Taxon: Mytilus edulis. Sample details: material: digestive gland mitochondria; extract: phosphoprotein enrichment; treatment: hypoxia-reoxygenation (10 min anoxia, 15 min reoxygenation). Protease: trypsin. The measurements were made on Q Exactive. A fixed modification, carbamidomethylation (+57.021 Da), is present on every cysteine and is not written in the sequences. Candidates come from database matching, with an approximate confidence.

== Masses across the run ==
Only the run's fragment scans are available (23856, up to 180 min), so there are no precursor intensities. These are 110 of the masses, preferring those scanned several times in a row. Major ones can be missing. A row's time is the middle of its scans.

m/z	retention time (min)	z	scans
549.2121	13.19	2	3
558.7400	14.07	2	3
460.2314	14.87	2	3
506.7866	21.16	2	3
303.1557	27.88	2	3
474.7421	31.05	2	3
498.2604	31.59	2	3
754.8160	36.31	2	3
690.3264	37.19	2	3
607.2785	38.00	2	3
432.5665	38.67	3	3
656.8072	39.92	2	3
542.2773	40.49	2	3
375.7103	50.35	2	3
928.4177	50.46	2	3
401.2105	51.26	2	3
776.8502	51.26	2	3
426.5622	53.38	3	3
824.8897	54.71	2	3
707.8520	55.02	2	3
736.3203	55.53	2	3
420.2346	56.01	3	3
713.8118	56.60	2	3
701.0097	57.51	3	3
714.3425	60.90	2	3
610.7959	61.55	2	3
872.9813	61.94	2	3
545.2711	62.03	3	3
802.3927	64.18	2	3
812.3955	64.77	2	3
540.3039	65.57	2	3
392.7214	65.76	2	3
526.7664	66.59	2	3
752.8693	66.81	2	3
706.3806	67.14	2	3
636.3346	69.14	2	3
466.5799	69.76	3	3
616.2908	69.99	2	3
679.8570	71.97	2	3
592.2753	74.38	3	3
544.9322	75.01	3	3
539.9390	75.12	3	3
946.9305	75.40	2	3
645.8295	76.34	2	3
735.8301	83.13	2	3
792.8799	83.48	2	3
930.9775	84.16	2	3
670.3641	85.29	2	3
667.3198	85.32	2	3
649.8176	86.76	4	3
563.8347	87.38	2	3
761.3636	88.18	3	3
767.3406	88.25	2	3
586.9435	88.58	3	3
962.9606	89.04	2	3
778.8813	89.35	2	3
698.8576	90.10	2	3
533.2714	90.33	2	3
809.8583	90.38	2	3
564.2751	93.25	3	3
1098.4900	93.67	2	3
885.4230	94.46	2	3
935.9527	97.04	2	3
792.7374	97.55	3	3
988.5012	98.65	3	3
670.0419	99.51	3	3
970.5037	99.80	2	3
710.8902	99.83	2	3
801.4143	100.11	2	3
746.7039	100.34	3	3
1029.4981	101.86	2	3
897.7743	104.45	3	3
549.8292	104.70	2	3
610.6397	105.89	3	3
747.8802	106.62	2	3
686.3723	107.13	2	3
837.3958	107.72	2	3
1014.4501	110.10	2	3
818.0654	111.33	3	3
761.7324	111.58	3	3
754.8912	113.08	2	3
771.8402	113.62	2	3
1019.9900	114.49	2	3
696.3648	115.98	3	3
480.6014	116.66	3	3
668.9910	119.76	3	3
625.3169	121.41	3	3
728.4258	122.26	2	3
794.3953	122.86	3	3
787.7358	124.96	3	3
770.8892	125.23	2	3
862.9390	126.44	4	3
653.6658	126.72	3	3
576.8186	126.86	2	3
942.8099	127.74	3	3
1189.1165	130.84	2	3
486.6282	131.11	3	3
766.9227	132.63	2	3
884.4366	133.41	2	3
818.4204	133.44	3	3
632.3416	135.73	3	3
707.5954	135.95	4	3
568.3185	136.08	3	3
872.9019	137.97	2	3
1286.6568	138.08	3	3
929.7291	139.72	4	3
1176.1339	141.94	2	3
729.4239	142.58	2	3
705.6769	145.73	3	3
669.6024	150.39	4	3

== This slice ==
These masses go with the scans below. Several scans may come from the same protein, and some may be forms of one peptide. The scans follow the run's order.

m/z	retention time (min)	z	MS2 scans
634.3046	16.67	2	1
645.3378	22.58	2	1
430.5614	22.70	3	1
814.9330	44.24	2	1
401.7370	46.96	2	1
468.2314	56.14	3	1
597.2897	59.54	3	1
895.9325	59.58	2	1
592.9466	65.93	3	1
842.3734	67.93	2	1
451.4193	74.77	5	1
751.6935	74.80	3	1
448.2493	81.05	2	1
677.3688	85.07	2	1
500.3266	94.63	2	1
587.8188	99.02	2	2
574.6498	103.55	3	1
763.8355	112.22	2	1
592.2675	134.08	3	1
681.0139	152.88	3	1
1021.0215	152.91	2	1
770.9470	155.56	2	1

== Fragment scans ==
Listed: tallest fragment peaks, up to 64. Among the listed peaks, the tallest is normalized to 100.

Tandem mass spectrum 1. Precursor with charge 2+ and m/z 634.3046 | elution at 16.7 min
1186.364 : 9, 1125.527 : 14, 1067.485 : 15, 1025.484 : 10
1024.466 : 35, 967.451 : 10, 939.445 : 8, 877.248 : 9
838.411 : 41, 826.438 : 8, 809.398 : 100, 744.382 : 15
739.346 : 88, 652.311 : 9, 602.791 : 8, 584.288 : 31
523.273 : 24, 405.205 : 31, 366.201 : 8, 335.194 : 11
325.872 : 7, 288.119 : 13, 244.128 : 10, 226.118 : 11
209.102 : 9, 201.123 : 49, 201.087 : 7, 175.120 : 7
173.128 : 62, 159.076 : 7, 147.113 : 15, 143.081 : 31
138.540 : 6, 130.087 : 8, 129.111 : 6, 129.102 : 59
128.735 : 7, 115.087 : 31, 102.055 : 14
Sequence: AATGEVSESTSTK
Confidence: 99%
Fragment ions:
* 147.113 = y1
* 335.194 = y3
* 523.273 = y5
* 652.311 = y6
* 739.346 = y7
* 838.411 = y8
* 967.451 = y9
* 1024.466 = y10
* 1125.527 = y11
* 143.081 = b2
* 244.128 = b3
* 129.102 = y1-18
* 130.087 = y1-17
* 226.118 = b3-18
* 115.087 = a2
* 159.076 = int. TG
* 288.119 = int. TGE
* 102.055 = imm E

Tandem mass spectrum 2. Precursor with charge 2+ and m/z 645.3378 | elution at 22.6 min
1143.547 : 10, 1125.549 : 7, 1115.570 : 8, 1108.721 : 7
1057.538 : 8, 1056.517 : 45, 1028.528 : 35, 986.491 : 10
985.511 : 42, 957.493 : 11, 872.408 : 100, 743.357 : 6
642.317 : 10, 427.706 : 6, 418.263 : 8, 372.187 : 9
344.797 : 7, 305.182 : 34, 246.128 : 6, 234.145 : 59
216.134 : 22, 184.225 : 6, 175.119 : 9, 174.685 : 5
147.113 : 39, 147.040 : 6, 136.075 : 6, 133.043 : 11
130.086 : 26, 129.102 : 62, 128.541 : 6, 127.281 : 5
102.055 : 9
Sequence: LREENTELASK
Confidence: 99%
Fragment ions:
* 147.113 = y1
* 234.145 = y2
* 305.182 = y3
* 418.263 = y4
* 642.317 = b5
* 743.357 = b6
* 372.187 = b6^2
* 872.408 = b7
* 985.511 = b8
* 1056.517 = b9
* 1143.547 = b10
* 129.102 = y1-18
* 130.086 = y1-17
* 216.134 = y2-18
* 427.706 = b7-18^2
* 1125.549 = b10-18
* 957.493 = a8
* 1028.528 = a9
* 1115.570 = a10
* 102.055 = imm E

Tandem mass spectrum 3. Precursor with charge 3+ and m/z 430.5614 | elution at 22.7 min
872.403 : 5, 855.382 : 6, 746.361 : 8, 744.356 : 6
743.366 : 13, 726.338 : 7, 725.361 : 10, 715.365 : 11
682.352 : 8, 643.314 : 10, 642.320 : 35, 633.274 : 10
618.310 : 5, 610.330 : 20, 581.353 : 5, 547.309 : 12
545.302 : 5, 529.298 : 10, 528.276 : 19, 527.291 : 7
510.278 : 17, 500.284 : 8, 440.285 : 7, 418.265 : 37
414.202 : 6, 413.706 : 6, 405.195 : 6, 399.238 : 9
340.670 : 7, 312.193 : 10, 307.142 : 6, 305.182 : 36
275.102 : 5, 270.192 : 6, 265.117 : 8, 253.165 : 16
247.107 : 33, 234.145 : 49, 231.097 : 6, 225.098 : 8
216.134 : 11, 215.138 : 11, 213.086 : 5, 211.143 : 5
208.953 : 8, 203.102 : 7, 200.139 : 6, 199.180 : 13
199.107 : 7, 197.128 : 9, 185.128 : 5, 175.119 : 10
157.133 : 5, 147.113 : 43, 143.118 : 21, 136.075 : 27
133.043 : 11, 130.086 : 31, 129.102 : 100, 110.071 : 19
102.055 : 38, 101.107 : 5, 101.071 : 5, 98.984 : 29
Same neutral mass as scan 2, at another charge and at about the same time. Shared peaks include that scan's b5, b6, b7, y1, y2, y3 and y4.
Sequence: LREENTELASK
Confidence: 99%
Fragment ions:
* 147.113 = y1
* 234.145 = y2
* 305.182 = y3
* 418.265 = y4
* 547.309 = y5
* 270.192 = b2
* 399.238 = b3
* 528.276 = b4
* 642.320 = b5
* 743.366 = b6
* 872.403 = b7
* 129.102 = y1-18
* 130.086 = y1-17
* 216.134 = y2-18
* 529.298 = y5-18
* 253.165 = b2-17
* 725.361 = b6-18
* 726.338 = b6-17
* 855.382 = b7-17
* 500.284 = a4
* 101.107 = imm K
* 102.055 = imm E

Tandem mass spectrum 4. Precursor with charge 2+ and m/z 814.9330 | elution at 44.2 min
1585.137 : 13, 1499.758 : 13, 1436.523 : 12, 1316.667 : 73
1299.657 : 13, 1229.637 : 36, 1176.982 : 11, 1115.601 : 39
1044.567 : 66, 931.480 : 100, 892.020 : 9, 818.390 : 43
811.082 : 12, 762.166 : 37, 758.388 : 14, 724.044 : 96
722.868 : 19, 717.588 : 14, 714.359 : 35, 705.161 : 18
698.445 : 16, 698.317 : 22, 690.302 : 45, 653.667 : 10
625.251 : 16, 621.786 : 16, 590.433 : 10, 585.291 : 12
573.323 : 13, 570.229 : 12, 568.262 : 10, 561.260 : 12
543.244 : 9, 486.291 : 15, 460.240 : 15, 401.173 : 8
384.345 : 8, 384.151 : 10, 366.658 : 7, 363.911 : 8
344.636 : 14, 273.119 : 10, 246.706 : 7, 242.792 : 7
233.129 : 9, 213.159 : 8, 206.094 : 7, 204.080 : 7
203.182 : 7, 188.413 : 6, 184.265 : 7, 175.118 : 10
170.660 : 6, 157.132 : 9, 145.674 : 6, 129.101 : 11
Sequence: LAQSNAILKEEQER
Confidence: 99%
Fragment ions:
* 175.118 = y1
* 561.260 = y4
* 690.302 = y5
* 818.390 = y6
* 931.480 = y7
* 1044.567 = y8
* 1115.601 = y9
* 1229.637 = y10
* 1316.667 = y11
* 722.868 = y12^2
* 758.388 = y13^2
* 585.291 = b6
* 543.244 = y4-18
* 1299.657 = y11-17
* 714.359 = y12-17^2
* 568.262 = b6-17
* 157.132 = a2
* 273.119 = int. SNA
* 401.173 = int. AQSN

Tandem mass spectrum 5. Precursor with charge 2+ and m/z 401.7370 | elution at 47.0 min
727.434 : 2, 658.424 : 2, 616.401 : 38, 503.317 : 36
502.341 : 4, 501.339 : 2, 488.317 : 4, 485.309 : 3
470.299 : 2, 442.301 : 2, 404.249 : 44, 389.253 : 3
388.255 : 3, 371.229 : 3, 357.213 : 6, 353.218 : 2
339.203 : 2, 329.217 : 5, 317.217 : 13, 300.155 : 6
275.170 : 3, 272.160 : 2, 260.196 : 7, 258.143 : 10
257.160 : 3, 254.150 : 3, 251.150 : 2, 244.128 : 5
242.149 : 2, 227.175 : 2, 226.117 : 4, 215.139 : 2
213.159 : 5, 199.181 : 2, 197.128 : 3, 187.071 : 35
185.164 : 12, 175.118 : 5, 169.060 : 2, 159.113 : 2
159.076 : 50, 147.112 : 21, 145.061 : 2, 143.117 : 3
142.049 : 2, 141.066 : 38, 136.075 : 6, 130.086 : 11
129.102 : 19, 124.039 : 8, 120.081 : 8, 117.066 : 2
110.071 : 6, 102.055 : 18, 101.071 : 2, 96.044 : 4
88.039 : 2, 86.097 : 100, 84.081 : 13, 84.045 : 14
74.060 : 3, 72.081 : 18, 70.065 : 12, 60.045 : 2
Sequence: GELVSGLK
Confidence: 99%
Fragment ions:
* 147.112 = y1
* 260.196 = y2
* 317.217 = y3
* 404.249 = y4
* 503.317 = y5
* 616.401 = y6
* 187.071 = b2
* 300.155 = b3
* 129.102 = y1-18
* 130.086 = y1-17
* 485.309 = y5-18
* 727.434 = y7-18
* 169.060 = b2-18
* 159.076 = a2
* 272.160 = a3
* 117.066 = int. SG-28
* 145.061 = int. SG
* 185.164 = int. LV-28
* 213.159 = int. LV
* 226.117 = int. VSG-18
* 244.128 = int. VSG
* 258.143 = int. SGL
* 357.213 = int. LVSG
* 60.045 = imm S
* 72.081 = imm V
* 84.045 = imm E-18
* 84.081 = imm K-17
* 86.097 = imm L/I
* 102.055 = imm E

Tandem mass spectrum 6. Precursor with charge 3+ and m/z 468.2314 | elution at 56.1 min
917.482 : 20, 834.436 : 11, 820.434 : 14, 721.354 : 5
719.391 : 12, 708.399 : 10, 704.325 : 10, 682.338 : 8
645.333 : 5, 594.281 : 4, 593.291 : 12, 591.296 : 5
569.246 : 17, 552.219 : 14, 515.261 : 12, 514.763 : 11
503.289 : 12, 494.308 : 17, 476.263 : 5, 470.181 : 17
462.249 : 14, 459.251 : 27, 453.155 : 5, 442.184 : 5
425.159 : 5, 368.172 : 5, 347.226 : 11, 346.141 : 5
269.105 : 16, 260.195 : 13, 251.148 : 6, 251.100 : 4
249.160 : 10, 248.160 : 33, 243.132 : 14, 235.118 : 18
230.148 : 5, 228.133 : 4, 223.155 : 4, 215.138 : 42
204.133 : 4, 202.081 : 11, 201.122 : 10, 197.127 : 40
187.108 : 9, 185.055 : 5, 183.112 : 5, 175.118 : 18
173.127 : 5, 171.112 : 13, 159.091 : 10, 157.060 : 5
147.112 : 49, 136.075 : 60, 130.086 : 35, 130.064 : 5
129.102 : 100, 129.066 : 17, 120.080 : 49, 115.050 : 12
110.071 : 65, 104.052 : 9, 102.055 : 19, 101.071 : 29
Sequence: SNMHVIQMDVTK
Confidence: 99%
Fragment ions:
* 147.112 = y1
* 248.160 = y2
* 347.226 = y3
* 462.249 = y4
* 593.291 = y5
* 721.354 = y6
* 834.436 = y7
* 202.081 = b2
* 470.181 = b4
* 569.246 = b5
* 682.338 = b6
* 129.102 = y1-18
* 130.086 = y1-17
* 230.148 = y2-18
* 704.325 = y6-17
* 185.055 = b2-17
* 453.155 = b4-17
* 552.219 = b5-17
* 442.184 = a4
* 346.141 = int. MDV
* 368.172 = int. MHV
* 101.071 = imm Q
* 104.052 = imm M
* 110.071 = imm H

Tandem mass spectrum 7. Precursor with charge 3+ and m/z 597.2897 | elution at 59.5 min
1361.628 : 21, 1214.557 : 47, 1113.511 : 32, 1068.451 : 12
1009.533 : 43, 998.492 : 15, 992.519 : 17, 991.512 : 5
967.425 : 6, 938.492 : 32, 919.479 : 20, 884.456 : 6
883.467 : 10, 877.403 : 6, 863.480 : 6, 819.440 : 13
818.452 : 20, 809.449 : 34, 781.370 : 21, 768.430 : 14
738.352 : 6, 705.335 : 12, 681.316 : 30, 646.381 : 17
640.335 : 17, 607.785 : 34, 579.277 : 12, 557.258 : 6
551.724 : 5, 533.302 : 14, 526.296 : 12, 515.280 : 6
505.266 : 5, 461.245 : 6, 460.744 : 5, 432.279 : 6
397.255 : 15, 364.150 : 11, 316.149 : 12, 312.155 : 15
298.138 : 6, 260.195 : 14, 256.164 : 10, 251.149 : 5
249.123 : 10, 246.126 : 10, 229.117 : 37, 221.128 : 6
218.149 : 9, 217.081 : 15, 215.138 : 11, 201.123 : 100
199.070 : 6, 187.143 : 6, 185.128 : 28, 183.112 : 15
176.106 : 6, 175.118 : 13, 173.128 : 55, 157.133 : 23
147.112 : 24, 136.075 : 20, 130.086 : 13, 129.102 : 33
Sequence: VESLFTDDDKNEHLK
Confidence: 99%
Fragment ions:
* 147.112 = y1
* 260.195 = y2
* 397.255 = y3
* 526.296 = y4
* 640.335 = y5
* 768.430 = y6
* 883.467 = y7
* 998.492 = y8
* 1113.511 = y9
* 557.258 = y9^2
* 1214.557 = y10
* 607.785 = y10^2
* 1361.628 = y11
* 681.316 = y11^2
* 781.370 = y13^2
* 229.117 = b2
* 316.149 = b3
* 129.102 = y1-18
* 130.086 = y1-17
* 312.155 = y5-17^2
* 298.138 = b3-18
* 201.123 = a2
* 199.070 = int. ES-18
* 217.081 = int. ES
* 221.128 = int. FT-28
* 249.123 = int. FT
* 251.149 = int. HL
* 364.150 = int. FTD

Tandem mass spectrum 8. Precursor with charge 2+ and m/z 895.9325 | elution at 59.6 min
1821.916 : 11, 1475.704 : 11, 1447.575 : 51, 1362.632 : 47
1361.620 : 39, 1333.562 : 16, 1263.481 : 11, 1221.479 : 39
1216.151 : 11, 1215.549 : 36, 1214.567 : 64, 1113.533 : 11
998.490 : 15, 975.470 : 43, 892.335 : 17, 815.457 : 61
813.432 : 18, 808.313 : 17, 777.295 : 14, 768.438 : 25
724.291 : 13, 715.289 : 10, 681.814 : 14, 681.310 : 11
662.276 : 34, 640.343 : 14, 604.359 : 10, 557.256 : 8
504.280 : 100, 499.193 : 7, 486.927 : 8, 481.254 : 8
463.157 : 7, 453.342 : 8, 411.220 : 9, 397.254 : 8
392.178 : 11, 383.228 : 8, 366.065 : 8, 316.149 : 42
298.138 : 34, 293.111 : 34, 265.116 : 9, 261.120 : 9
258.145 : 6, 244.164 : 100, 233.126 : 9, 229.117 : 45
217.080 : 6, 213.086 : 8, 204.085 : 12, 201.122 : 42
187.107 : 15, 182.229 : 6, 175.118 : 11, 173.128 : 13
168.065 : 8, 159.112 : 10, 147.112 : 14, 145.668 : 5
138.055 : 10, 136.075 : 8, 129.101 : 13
Sequence: VESLFTDDDKNEHLK with an M+1 precursor
Confidence: 99%
Fragment ions:
* 147.112 = y1
* 397.254 = y3
* 640.343 = y5
* 768.438 = y6
* 998.490 = y8
* 1113.533 = y9
* 557.256 = y9^2
* 1214.567 = y10
* 1361.620 = y11
* 681.310 = y11^2
* 229.117 = b2
* 316.149 = b3
* 129.101 = y1-18
* 298.138 = b3-18
* 411.220 = b4-18
* 201.122 = a2
* 681.814 = y11^2+i
* 1362.632 = y11+i

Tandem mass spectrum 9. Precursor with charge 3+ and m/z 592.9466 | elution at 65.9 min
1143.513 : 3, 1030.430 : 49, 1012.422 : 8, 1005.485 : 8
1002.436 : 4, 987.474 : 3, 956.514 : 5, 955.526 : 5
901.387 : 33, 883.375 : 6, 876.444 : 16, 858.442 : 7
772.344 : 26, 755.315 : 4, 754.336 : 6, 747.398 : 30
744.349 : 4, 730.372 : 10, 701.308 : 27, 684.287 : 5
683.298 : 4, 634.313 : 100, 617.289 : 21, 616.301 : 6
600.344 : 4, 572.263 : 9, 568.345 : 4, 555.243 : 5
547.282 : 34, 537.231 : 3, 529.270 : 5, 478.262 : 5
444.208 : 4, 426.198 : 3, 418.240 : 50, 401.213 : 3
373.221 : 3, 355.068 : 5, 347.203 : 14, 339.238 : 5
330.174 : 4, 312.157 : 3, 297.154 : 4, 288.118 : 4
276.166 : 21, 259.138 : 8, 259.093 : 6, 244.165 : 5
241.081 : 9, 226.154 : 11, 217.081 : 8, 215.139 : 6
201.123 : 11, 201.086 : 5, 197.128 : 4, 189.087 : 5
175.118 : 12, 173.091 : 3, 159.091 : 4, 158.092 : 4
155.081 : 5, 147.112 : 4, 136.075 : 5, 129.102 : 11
Sequence: KGEEQEAEELSEAATR
Confidence: 99%
Fragment ions:
* 175.118 = y1
* 276.166 = y2
* 347.203 = y3
* 418.240 = y4
* 547.282 = y5
* 634.313 = y6
* 747.398 = y7
* 876.444 = y8
* 1005.485 = y9
* 444.208 = b4
* 572.263 = b5
* 701.308 = b6
* 772.344 = b7
* 901.387 = b8
* 1030.430 = b9
* 1143.513 = b10
* 158.092 = y1-17
* 259.138 = y2-17
* 330.174 = y3-17
* 401.213 = y4-17
* 529.270 = y5-18
* 616.301 = y6-18
* 617.289 = y6-17
* 730.372 = y7-17
* 987.474 = y9-18
* 297.154 = b3-18
* 426.198 = b4-18
* 555.243 = b5-17
* 683.298 = b6-18
* 684.287 = b6-17
* 754.336 = b7-18
* 755.315 = b7-17
* 883.375 = b8-18
* 1012.422 = b9-18
* 744.349 = a7
* 1002.436 = a9
* 155.081 = int. AT-18
* 173.091 = int. AT
* 189.087 = int. SE-28
* 201.086 = int. EA
* 201.123 = int. LS
* 217.081 = int. SE
* 241.081 = int. EE-18
* 259.093 = int. EE
* 288.118 = int. SEA

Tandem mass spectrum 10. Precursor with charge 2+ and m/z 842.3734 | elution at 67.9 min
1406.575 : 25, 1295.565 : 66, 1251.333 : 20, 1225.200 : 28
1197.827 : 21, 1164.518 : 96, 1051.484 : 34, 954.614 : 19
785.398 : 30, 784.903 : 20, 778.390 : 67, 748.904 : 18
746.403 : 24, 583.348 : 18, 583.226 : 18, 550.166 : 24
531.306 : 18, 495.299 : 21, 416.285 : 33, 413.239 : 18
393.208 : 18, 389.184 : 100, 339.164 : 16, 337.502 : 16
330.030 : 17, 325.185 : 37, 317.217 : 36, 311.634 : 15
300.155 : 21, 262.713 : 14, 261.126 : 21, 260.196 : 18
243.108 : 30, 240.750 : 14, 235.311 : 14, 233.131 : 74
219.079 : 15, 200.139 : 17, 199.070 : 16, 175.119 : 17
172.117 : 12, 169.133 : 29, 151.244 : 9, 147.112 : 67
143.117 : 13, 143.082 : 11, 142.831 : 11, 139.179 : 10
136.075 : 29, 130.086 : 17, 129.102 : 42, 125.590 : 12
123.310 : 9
Sequence: M(ox)LQMCEESQDVGIK
Confidence: 99%
Fragment ions:
* 147.112 = y1
* 260.196 = y2
* 317.217 = y3
* 416.285 = y4
* 531.306 = y5
* 746.403 = y7
* 1164.518 = y10
* 1295.565 = y11
* 261.126 = b2
* 389.184 = b3
* 129.102 = y1-18
* 130.086 = y1-17
* 1406.575 = y12-17
* 325.185 = b3-64
* 233.131 = a2
* 550.166 = int. MCEE

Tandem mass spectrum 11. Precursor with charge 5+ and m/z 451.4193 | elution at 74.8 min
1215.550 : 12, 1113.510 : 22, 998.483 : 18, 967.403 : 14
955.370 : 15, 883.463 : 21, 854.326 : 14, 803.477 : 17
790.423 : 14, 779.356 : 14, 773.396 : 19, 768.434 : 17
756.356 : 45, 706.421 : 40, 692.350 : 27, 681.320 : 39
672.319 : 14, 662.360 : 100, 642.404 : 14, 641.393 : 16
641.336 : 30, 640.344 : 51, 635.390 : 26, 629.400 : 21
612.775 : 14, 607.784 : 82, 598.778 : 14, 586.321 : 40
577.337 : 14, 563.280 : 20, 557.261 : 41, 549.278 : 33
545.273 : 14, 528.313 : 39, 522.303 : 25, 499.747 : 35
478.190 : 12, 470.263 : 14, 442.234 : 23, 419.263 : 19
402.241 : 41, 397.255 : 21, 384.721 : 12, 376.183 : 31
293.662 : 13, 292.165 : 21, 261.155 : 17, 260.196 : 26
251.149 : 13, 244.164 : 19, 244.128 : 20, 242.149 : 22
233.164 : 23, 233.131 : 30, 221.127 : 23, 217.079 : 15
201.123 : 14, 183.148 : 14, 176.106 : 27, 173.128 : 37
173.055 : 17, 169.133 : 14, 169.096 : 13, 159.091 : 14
Compared with scan 7, this peptide measures about 463.21 Da heavier. Shared peaks include that scan's y5, y6, y7, y8, y9, y9^2, y10^2 and y11^2. Moved by the same mass: that scan's b3 to 779.356 (b7 here).
Sequence: GDYKVESLFTDDDKNEHLK
Confidence: 99%
Fragment ions:
* 260.196 = y2
* 397.255 = y3
* 176.106 = y4^3
* 640.344 = y5
* 768.434 = y6
* 384.721 = y6^2
* 883.463 = y7
* 442.234 = y7^2
* 998.483 = y8
* 499.747 = y8^2
* 1113.510 = y9
* 557.261 = y9^2
* 607.784 = y10^2
* 681.320 = y11^2
* 173.055 = b2
* 563.280 = b5
* 779.356 = b7
* 598.778 = y10-18^2
* 672.319 = y11-18^2
* 545.273 = b5-18

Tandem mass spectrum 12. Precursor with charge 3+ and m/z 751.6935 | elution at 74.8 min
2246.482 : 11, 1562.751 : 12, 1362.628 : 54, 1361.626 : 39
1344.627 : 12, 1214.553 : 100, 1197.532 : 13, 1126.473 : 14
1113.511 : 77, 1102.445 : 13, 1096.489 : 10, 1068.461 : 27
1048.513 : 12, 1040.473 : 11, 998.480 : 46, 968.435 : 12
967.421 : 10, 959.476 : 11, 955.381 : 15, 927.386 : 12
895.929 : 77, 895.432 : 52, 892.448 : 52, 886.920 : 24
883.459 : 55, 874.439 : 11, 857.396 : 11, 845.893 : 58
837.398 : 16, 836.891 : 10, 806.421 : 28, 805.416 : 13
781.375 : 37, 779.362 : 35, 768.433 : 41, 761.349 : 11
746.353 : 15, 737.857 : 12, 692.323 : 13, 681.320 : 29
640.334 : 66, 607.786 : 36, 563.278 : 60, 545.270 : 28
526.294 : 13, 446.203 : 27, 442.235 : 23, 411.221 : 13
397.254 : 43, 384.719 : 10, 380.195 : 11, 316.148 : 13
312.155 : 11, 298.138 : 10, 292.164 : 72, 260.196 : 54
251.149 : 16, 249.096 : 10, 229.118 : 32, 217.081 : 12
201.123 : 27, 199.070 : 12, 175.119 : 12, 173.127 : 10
The same neutral mass as scan 11, at another charge and at about the same time. The peaks in common include scan 11's y6, y6^2, y7, y7^2, y8, y9, y10^2 and y11^2.
Sequence: GDYKVESLFTDDDKNEHLK
Confidence: 99%
Fragment ions:
* 260.196 = y2
* 397.254 = y3
* 526.294 = y4
* 640.334 = y5
* 768.433 = y6
* 384.719 = y6^2
* 883.459 = y7
* 442.235 = y7^2
* 998.480 = y8
* 1113.511 = y9
* 1214.553 = y10
* 607.786 = y10^2
* 1361.626 = y11
* 681.320 = y11^2
* 737.857 = y12^2
* 781.375 = y13^2
* 845.893 = y14^2
* 895.432 = y15^2
* 959.476 = y16^2
* 563.278 = b5
* 692.323 = b6
* 779.362 = b7
* 892.448 = b8
* 312.155 = y5-17^2
* 1096.489 = y9-17
* 1197.532 = y10-17
* 1344.627 = y11-17
* 836.891 = y14-18^2
* 837.398 = y14-17^2
* 886.920 = y15-17^2
* 446.203 = b4-18
* 545.270 = b5-18
* 761.349 = b7-18
* 874.439 = b8-18
* 173.127 = int. SL-28
* 199.070 = int. ES-18
* 201.123 = int. SL
* 217.081 = int. ES
* 229.118 = int. VE
* 251.149 = int. HL
* 292.164 = int. YK
* 298.138 = int. VES-18
* 316.148 = int. VES
* 895.929 = y15^2+i
* 1362.628 = y11+i

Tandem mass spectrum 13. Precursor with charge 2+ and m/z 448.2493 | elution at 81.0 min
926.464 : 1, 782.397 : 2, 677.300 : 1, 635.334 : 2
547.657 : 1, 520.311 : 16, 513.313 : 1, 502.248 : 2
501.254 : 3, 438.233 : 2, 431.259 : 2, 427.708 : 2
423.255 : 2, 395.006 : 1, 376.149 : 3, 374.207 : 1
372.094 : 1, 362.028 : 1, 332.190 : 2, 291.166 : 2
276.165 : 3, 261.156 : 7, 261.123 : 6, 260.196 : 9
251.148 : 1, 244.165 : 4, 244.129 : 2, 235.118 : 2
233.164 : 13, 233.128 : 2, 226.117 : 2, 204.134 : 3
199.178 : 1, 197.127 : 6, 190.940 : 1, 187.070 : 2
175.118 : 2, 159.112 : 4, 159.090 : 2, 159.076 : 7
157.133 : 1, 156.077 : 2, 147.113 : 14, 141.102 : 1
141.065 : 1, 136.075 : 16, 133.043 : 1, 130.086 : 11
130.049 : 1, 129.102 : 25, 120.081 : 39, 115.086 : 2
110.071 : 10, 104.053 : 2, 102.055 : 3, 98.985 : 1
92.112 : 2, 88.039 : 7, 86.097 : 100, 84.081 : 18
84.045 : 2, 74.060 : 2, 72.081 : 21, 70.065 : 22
Sequence: LFDPYLK
Confidence: 99%
Fragment ions:
* 147.113 = y1
* 260.196 = y2
* 423.255 = y3
* 520.311 = y4
* 635.334 = y5
* 782.397 = y6
* 261.156 = b2
* 129.102 = y1-18
* 130.086 = y1-17
* 233.164 = a2
* 233.128 = int. PY-28
* 261.123 = int. PY
* 374.207 = int. PYL
* 376.149 = int. DPY
* 70.065 = imm P
* 84.081 = imm K-17
* 86.097 = imm L/I
* 88.039 = imm D
* 120.081 = imm F
* 136.075 = imm Y

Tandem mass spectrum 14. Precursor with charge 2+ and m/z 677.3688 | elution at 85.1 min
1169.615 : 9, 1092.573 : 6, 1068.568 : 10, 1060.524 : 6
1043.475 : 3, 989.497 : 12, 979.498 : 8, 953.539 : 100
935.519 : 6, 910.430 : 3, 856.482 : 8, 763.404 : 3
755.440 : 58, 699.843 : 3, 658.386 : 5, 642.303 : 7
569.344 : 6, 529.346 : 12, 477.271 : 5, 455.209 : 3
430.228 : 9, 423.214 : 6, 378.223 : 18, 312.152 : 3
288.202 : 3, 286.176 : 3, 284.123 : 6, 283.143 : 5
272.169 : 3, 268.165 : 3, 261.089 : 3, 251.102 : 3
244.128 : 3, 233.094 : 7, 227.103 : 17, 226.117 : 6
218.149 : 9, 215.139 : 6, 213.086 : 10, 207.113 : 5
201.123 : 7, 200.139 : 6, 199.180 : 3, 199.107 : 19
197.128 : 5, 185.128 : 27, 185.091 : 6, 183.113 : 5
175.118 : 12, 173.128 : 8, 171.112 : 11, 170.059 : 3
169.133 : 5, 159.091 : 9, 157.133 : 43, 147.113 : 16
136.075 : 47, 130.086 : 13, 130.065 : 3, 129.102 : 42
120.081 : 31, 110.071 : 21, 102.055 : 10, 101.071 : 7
Sequence: ALTDPTPELQLR
Confidence: 99%
Fragment ions:
* 175.118 = y1
* 288.202 = y2
* 529.346 = y4
* 658.386 = y5
* 755.440 = y6
* 378.223 = y6^2
* 856.482 = y7
* 953.539 = y8
* 477.271 = y8^2
* 1068.568 = y9
* 1169.615 = y10
* 185.128 = b2
* 286.176 = b3
* 935.519 = y8-18
* 268.165 = b3-18
* 157.133 = a2
* 171.112 = int. PT-28
* 185.091 = int. DP-28
* 197.128 = int. LT-18
* 199.107 = int. PT
* 213.086 = int. DP
* 215.139 = int. LT
* 227.103 = int. PE
* 101.071 = imm Q
* 102.055 = imm E

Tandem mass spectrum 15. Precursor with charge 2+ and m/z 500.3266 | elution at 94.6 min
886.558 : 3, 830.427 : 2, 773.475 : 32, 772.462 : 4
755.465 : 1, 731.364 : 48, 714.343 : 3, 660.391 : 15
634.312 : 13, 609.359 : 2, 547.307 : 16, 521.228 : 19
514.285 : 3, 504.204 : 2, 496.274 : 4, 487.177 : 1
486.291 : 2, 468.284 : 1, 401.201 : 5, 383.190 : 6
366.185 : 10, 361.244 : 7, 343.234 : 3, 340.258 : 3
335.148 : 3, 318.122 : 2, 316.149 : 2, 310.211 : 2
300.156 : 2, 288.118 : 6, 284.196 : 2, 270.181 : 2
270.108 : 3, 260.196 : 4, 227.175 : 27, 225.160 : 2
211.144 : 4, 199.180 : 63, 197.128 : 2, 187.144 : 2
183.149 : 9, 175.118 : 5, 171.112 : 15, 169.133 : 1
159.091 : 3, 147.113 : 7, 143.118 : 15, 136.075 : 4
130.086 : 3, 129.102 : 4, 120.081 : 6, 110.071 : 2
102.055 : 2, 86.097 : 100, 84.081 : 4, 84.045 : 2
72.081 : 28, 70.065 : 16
Sequence: LILLGETIK
Confidence: 99%
Fragment ions:
* 147.113 = y1
* 260.196 = y2
* 361.244 = y3
* 547.307 = y5
* 660.391 = y6
* 773.475 = y7
* 886.558 = y8
* 227.175 = b2
* 340.258 = b3
* 129.102 = y1-18
* 130.086 = y1-17
* 343.234 = y3-18
* 755.465 = y7-18
* 199.180 = a2
* 270.108 = int. GET-18
* 284.196 = int. LLG
* 288.118 = int. GET
* 300.156 = int. LGE
* 401.201 = int. LGET
* 84.045 = imm E-18
* 84.081 = imm K-17
* 86.097 = imm L/I
* 102.055 = imm E
Probably mixed in: GLVPLWCR/2 at m/z 500.77, with b2 171.112, y1 175.118, b3 270.181, y2 335.148, y3 521.228, y4 634.312, y5 731.364, y6 830.427

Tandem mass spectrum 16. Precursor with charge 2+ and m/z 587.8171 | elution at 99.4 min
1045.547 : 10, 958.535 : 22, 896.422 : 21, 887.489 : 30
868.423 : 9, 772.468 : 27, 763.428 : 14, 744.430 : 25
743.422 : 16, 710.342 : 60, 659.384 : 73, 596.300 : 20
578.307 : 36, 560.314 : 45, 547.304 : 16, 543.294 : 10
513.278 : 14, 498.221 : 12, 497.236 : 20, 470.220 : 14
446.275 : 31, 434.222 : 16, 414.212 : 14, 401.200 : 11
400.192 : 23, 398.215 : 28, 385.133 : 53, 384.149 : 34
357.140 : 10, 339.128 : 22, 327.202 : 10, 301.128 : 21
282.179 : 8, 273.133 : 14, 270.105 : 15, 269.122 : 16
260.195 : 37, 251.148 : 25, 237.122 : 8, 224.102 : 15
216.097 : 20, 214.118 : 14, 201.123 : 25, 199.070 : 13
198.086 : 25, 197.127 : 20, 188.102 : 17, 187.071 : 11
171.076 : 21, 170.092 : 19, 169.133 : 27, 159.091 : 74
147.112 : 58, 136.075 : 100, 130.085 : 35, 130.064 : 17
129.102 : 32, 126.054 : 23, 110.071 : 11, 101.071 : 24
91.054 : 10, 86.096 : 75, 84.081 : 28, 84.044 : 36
Sequence: unknown

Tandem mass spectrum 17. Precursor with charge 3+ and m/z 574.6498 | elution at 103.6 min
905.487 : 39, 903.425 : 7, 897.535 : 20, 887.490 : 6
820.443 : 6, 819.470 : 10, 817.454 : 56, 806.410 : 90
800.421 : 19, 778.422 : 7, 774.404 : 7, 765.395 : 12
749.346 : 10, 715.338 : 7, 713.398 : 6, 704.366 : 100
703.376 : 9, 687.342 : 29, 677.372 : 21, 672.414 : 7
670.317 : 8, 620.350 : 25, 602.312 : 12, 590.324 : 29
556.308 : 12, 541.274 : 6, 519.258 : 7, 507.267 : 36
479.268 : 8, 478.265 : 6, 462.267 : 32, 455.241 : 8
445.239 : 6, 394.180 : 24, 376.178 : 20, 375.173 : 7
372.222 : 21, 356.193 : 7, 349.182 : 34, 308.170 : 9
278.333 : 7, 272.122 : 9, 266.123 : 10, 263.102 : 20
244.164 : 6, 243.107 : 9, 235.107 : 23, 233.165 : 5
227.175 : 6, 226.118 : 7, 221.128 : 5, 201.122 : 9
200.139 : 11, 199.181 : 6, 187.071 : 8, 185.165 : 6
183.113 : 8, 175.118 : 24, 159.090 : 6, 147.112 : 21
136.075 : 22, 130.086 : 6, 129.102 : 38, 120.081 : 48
Sequence: HQQLLGEVLNQLSSR
Confidence: 99%
Fragment ions:
* 175.118 = y1
* 349.182 = y3
* 462.267 = y4
* 590.324 = y5
* 704.366 = y6
* 817.454 = y7
* 266.123 = b2
* 394.180 = b3
* 507.267 = b4
* 620.350 = b5
* 677.372 = b6
* 806.410 = b7
* 905.487 = b8
* 774.404 = b14^2
* 445.239 = y4-17
* 687.342 = y6-17
* 800.421 = y7-17
* 479.268 = a4
* 778.422 = a7
* 183.113 = int. LS-18
* 187.071 = int. GE
* 199.181 = int. LL-28
* 201.122 = int. LS
* 227.175 = int. LL
* 243.107 = int. NQ
* 356.193 = int. LNQ

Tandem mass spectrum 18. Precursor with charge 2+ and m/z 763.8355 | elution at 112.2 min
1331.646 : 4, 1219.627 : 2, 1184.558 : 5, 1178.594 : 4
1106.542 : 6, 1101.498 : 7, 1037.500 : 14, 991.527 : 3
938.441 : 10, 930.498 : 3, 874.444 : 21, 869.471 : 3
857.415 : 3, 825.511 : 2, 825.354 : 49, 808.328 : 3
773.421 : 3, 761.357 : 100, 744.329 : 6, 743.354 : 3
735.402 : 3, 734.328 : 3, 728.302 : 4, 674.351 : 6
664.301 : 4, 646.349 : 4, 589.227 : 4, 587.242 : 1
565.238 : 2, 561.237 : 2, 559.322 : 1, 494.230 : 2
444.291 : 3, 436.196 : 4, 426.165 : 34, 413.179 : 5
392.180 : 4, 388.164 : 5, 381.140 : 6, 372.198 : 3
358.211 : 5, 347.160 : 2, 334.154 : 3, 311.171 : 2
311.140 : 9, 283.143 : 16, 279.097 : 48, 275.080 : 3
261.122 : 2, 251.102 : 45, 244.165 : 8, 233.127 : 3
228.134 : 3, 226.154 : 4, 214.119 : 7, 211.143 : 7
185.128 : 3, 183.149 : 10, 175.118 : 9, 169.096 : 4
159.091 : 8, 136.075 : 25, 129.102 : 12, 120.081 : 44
Sequence: DYFYLPYENM(ox)R
Confidence: 99%
Fragment ions:
* 175.118 = y1
* 436.196 = y3
* 565.238 = y4
* 728.302 = y5
* 825.354 = y6
* 413.179 = y6^2
* 938.441 = y7
* 1101.498 = y8
* 279.097 = b2
* 426.165 = b3
* 589.227 = b4
* 372.198 = y3-64
* 664.301 = y5-64
* 761.357 = y6-64
* 808.328 = y6-17
* 874.444 = y7-64
* 1037.500 = y8-64
* 251.102 = a2
* 561.237 = a4
* 183.149 = int. LP-28
* 211.143 = int. LP
* 233.127 = int. PY-28
* 261.122 = int. PY
* 283.143 = int. YF-28
* 311.140 = int. YF
* 120.081 = imm F
* 136.075 = imm Y

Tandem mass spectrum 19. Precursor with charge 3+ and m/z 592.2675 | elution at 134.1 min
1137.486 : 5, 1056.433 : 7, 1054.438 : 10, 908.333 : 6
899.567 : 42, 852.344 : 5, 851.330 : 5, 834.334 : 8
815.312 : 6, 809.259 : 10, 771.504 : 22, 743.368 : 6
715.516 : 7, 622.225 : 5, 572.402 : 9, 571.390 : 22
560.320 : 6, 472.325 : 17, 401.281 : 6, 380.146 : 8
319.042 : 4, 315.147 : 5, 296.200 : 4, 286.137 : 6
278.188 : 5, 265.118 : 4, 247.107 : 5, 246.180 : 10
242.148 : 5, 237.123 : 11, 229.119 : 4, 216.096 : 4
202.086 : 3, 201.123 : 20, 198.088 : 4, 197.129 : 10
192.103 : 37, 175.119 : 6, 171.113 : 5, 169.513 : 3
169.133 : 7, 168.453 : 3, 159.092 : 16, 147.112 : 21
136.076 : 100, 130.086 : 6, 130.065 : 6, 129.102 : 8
Sequence: no reliable match

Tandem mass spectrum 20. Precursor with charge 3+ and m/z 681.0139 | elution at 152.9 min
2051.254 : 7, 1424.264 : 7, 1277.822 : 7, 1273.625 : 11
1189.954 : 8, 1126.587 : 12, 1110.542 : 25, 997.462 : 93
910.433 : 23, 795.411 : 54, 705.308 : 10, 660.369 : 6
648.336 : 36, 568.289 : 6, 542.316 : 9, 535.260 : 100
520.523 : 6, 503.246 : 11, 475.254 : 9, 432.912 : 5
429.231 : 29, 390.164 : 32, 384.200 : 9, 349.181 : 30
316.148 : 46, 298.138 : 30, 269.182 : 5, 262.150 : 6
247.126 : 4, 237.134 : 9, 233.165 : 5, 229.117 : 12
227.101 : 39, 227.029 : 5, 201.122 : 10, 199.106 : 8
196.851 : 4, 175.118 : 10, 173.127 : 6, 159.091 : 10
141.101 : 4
Sequence: IDSLLPEYISDFIWSSR
Confidence: 99%
Fragment ions:
* 175.118 = y1
* 262.150 = y2
* 349.181 = y3
* 535.260 = y4
* 648.336 = y5
* 795.411 = y6
* 910.433 = y7
* 997.462 = y8
* 1110.542 = y9
* 1273.625 = y10
* 229.117 = b2
* 316.148 = b3
* 429.231 = b4
* 542.316 = b5
* 298.138 = b3-18
* 201.122 = a2
* 199.106 = int. PE-28
* 227.101 = int. PE
* 390.164 = int. PEY
* 503.246 = int. LPEY
* 705.308 = int. PEYISD
* 159.091 = imm W

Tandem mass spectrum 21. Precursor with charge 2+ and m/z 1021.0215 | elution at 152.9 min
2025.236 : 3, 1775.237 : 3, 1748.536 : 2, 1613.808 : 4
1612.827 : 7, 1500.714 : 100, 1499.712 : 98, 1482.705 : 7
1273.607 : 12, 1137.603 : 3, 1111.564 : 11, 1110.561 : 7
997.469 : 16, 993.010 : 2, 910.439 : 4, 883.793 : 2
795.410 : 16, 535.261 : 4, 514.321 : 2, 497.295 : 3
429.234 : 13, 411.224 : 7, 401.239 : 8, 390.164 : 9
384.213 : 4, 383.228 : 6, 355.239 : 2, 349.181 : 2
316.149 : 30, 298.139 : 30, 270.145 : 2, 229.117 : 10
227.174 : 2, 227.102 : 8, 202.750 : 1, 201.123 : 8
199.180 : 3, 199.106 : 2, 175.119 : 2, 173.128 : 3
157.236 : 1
The same neutral mass as scan 20, at another charge and at about the same time. The peaks in common include that scan's y1, y3, y4, y6, y7, y8, y9 and y10.
Sequence: IDSLLPEYISDFIWSSR
Confidence: 99%
Fragment ions:
* 175.119 = y1
* 349.181 = y3
* 535.261 = y4
* 795.410 = y6
* 910.439 = y7
* 997.469 = y8
* 1110.561 = y9
* 1273.607 = y10
* 1499.712 = y12
* 229.117 = b2
* 316.149 = b3
* 429.234 = b4
* 298.139 = b3-18
* 411.224 = b4-18
* 201.123 = a2
* 401.239 = a4
* 199.106 = int. PE-28
* 199.180 = int. LL-28
* 227.102 = int. PE
* 227.174 = int. LL
* 390.164 = int. PEY
* 1500.714 = y12+i

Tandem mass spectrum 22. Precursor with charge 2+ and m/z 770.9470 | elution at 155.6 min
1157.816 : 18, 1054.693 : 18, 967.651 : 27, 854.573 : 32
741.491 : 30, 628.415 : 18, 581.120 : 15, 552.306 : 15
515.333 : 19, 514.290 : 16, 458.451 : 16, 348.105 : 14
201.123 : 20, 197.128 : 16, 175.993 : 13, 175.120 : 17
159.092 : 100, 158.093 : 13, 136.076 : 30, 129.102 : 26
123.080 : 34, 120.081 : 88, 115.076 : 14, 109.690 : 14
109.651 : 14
Sequence: DAWNSLLLLLLNR
Confidence: 99%
Fragment ions:
* 175.120 = y1
* 515.333 = y4
* 628.415 = y5
* 741.491 = y6
* 854.573 = y7
* 967.651 = y8
* 1054.693 = y9
* 158.093 = y1-17
* 201.123 = int. SL
* 159.092 = imm W

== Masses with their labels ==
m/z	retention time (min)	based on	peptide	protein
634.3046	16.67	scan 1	AATGEVSESTSTK	Beta-taxilin,Alpha-taxilin,Gamma-taxilin (A0A8S3QV05)
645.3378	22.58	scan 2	LREENTELASK	Beta-taxilin,Alpha-taxilin,Gamma-taxilin (A0A8S3QV05)
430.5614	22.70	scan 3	LREENTELASK	Beta-taxilin,Alpha-taxilin,Gamma-taxilin (A0A8S3QV05)
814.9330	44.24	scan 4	LAQSNAILKEEQER	Beta-taxilin,Alpha-taxilin,Gamma-taxilin (A0A8S3QV05)
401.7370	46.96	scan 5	GELVSGLK	ARHGDI (A0A8S3VBZ6)
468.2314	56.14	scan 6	SNMHVIQMDVTK	E1.1.1.30 (A0A8S3PUW0)
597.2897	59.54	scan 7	VESLFTDDDKNEHLK	ARHGDI (A0A8S3VBZ6)
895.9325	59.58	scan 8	VESLFTDDDKNEHLK with an M+1 precursor	ARHGDI (A0A8S3VBZ6)
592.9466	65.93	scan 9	KGEEQEAEELSEAATR	Bicarbonate transporter-like transmembrane domain-containing protein (A0A8S3UN20)
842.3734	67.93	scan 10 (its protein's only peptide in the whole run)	M(ox)LQMCEESQDVGIK	Synaptosomal-associated protein (A0A8S3VAL0) (rests on one peptide)
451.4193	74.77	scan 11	GDYKVESLFTDDDKNEHLK	ARHGDI (A0A8S3VBZ6)
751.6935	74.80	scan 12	GDYKVESLFTDDDKNEHLK	ARHGDI (A0A8S3VBZ6)
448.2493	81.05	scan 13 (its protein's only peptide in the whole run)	LFDPYLK	Neuroendocrine convertase 2 (A0A8S3UBI7) (rests on one peptide)
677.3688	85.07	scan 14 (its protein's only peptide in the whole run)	ALTDPTPELQLR	RABEP1 (A0A8S3PX92) (rests on one peptide)
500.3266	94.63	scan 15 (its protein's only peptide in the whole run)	LILLGETIK	Putative cyclooxygenase (D6BLY2) (rests on one peptide)
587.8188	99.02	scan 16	not assigned	-
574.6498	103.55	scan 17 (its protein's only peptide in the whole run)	HQQLLGEVLNQLSSR	Cullin-1 (A0A8S3SWJ6) (rests on one peptide)
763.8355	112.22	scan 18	DYFYLPYENM(ox)R	E1.1.1.30 (A0A8S3PUW0)
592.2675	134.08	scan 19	not assigned	-
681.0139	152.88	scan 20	IDSLLPEYISDFIWSSR	E1.1.1.30 (A0A8S3PUW0)
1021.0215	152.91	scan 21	IDSLLPEYISDFIWSSR	E1.1.1.30 (A0A8S3PUW0)
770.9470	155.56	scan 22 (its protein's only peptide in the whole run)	DAWNSLLLLLLNR	ARFGEF (A0A8S3SCJ6) (rests on one peptide)

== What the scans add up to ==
- Scans 1, 2, 3 and 4: 3 peptides of Beta-taxilin,Alpha-taxilin,Gamma-taxilin (MEDL_14072, A0A8S3QV05). These scans cover residues 400-410, 443-456 and 597-609 of its 699 residues.
- Scans 5, 7, 8, 11 and 12: 3 peptides of ARHGDI (MEDL_63988, A0A8S3VBZ6). These scans cover residues 152-159 and 205-223 of its 235 residues.
- Scans 6, 18, 20 and 21: 3 peptides of E1.1.1.30 (MEDL_3187, A0A8S3PUW0). These scans cover residues 64-75, 235-245 and 294-310 of its 322 residues.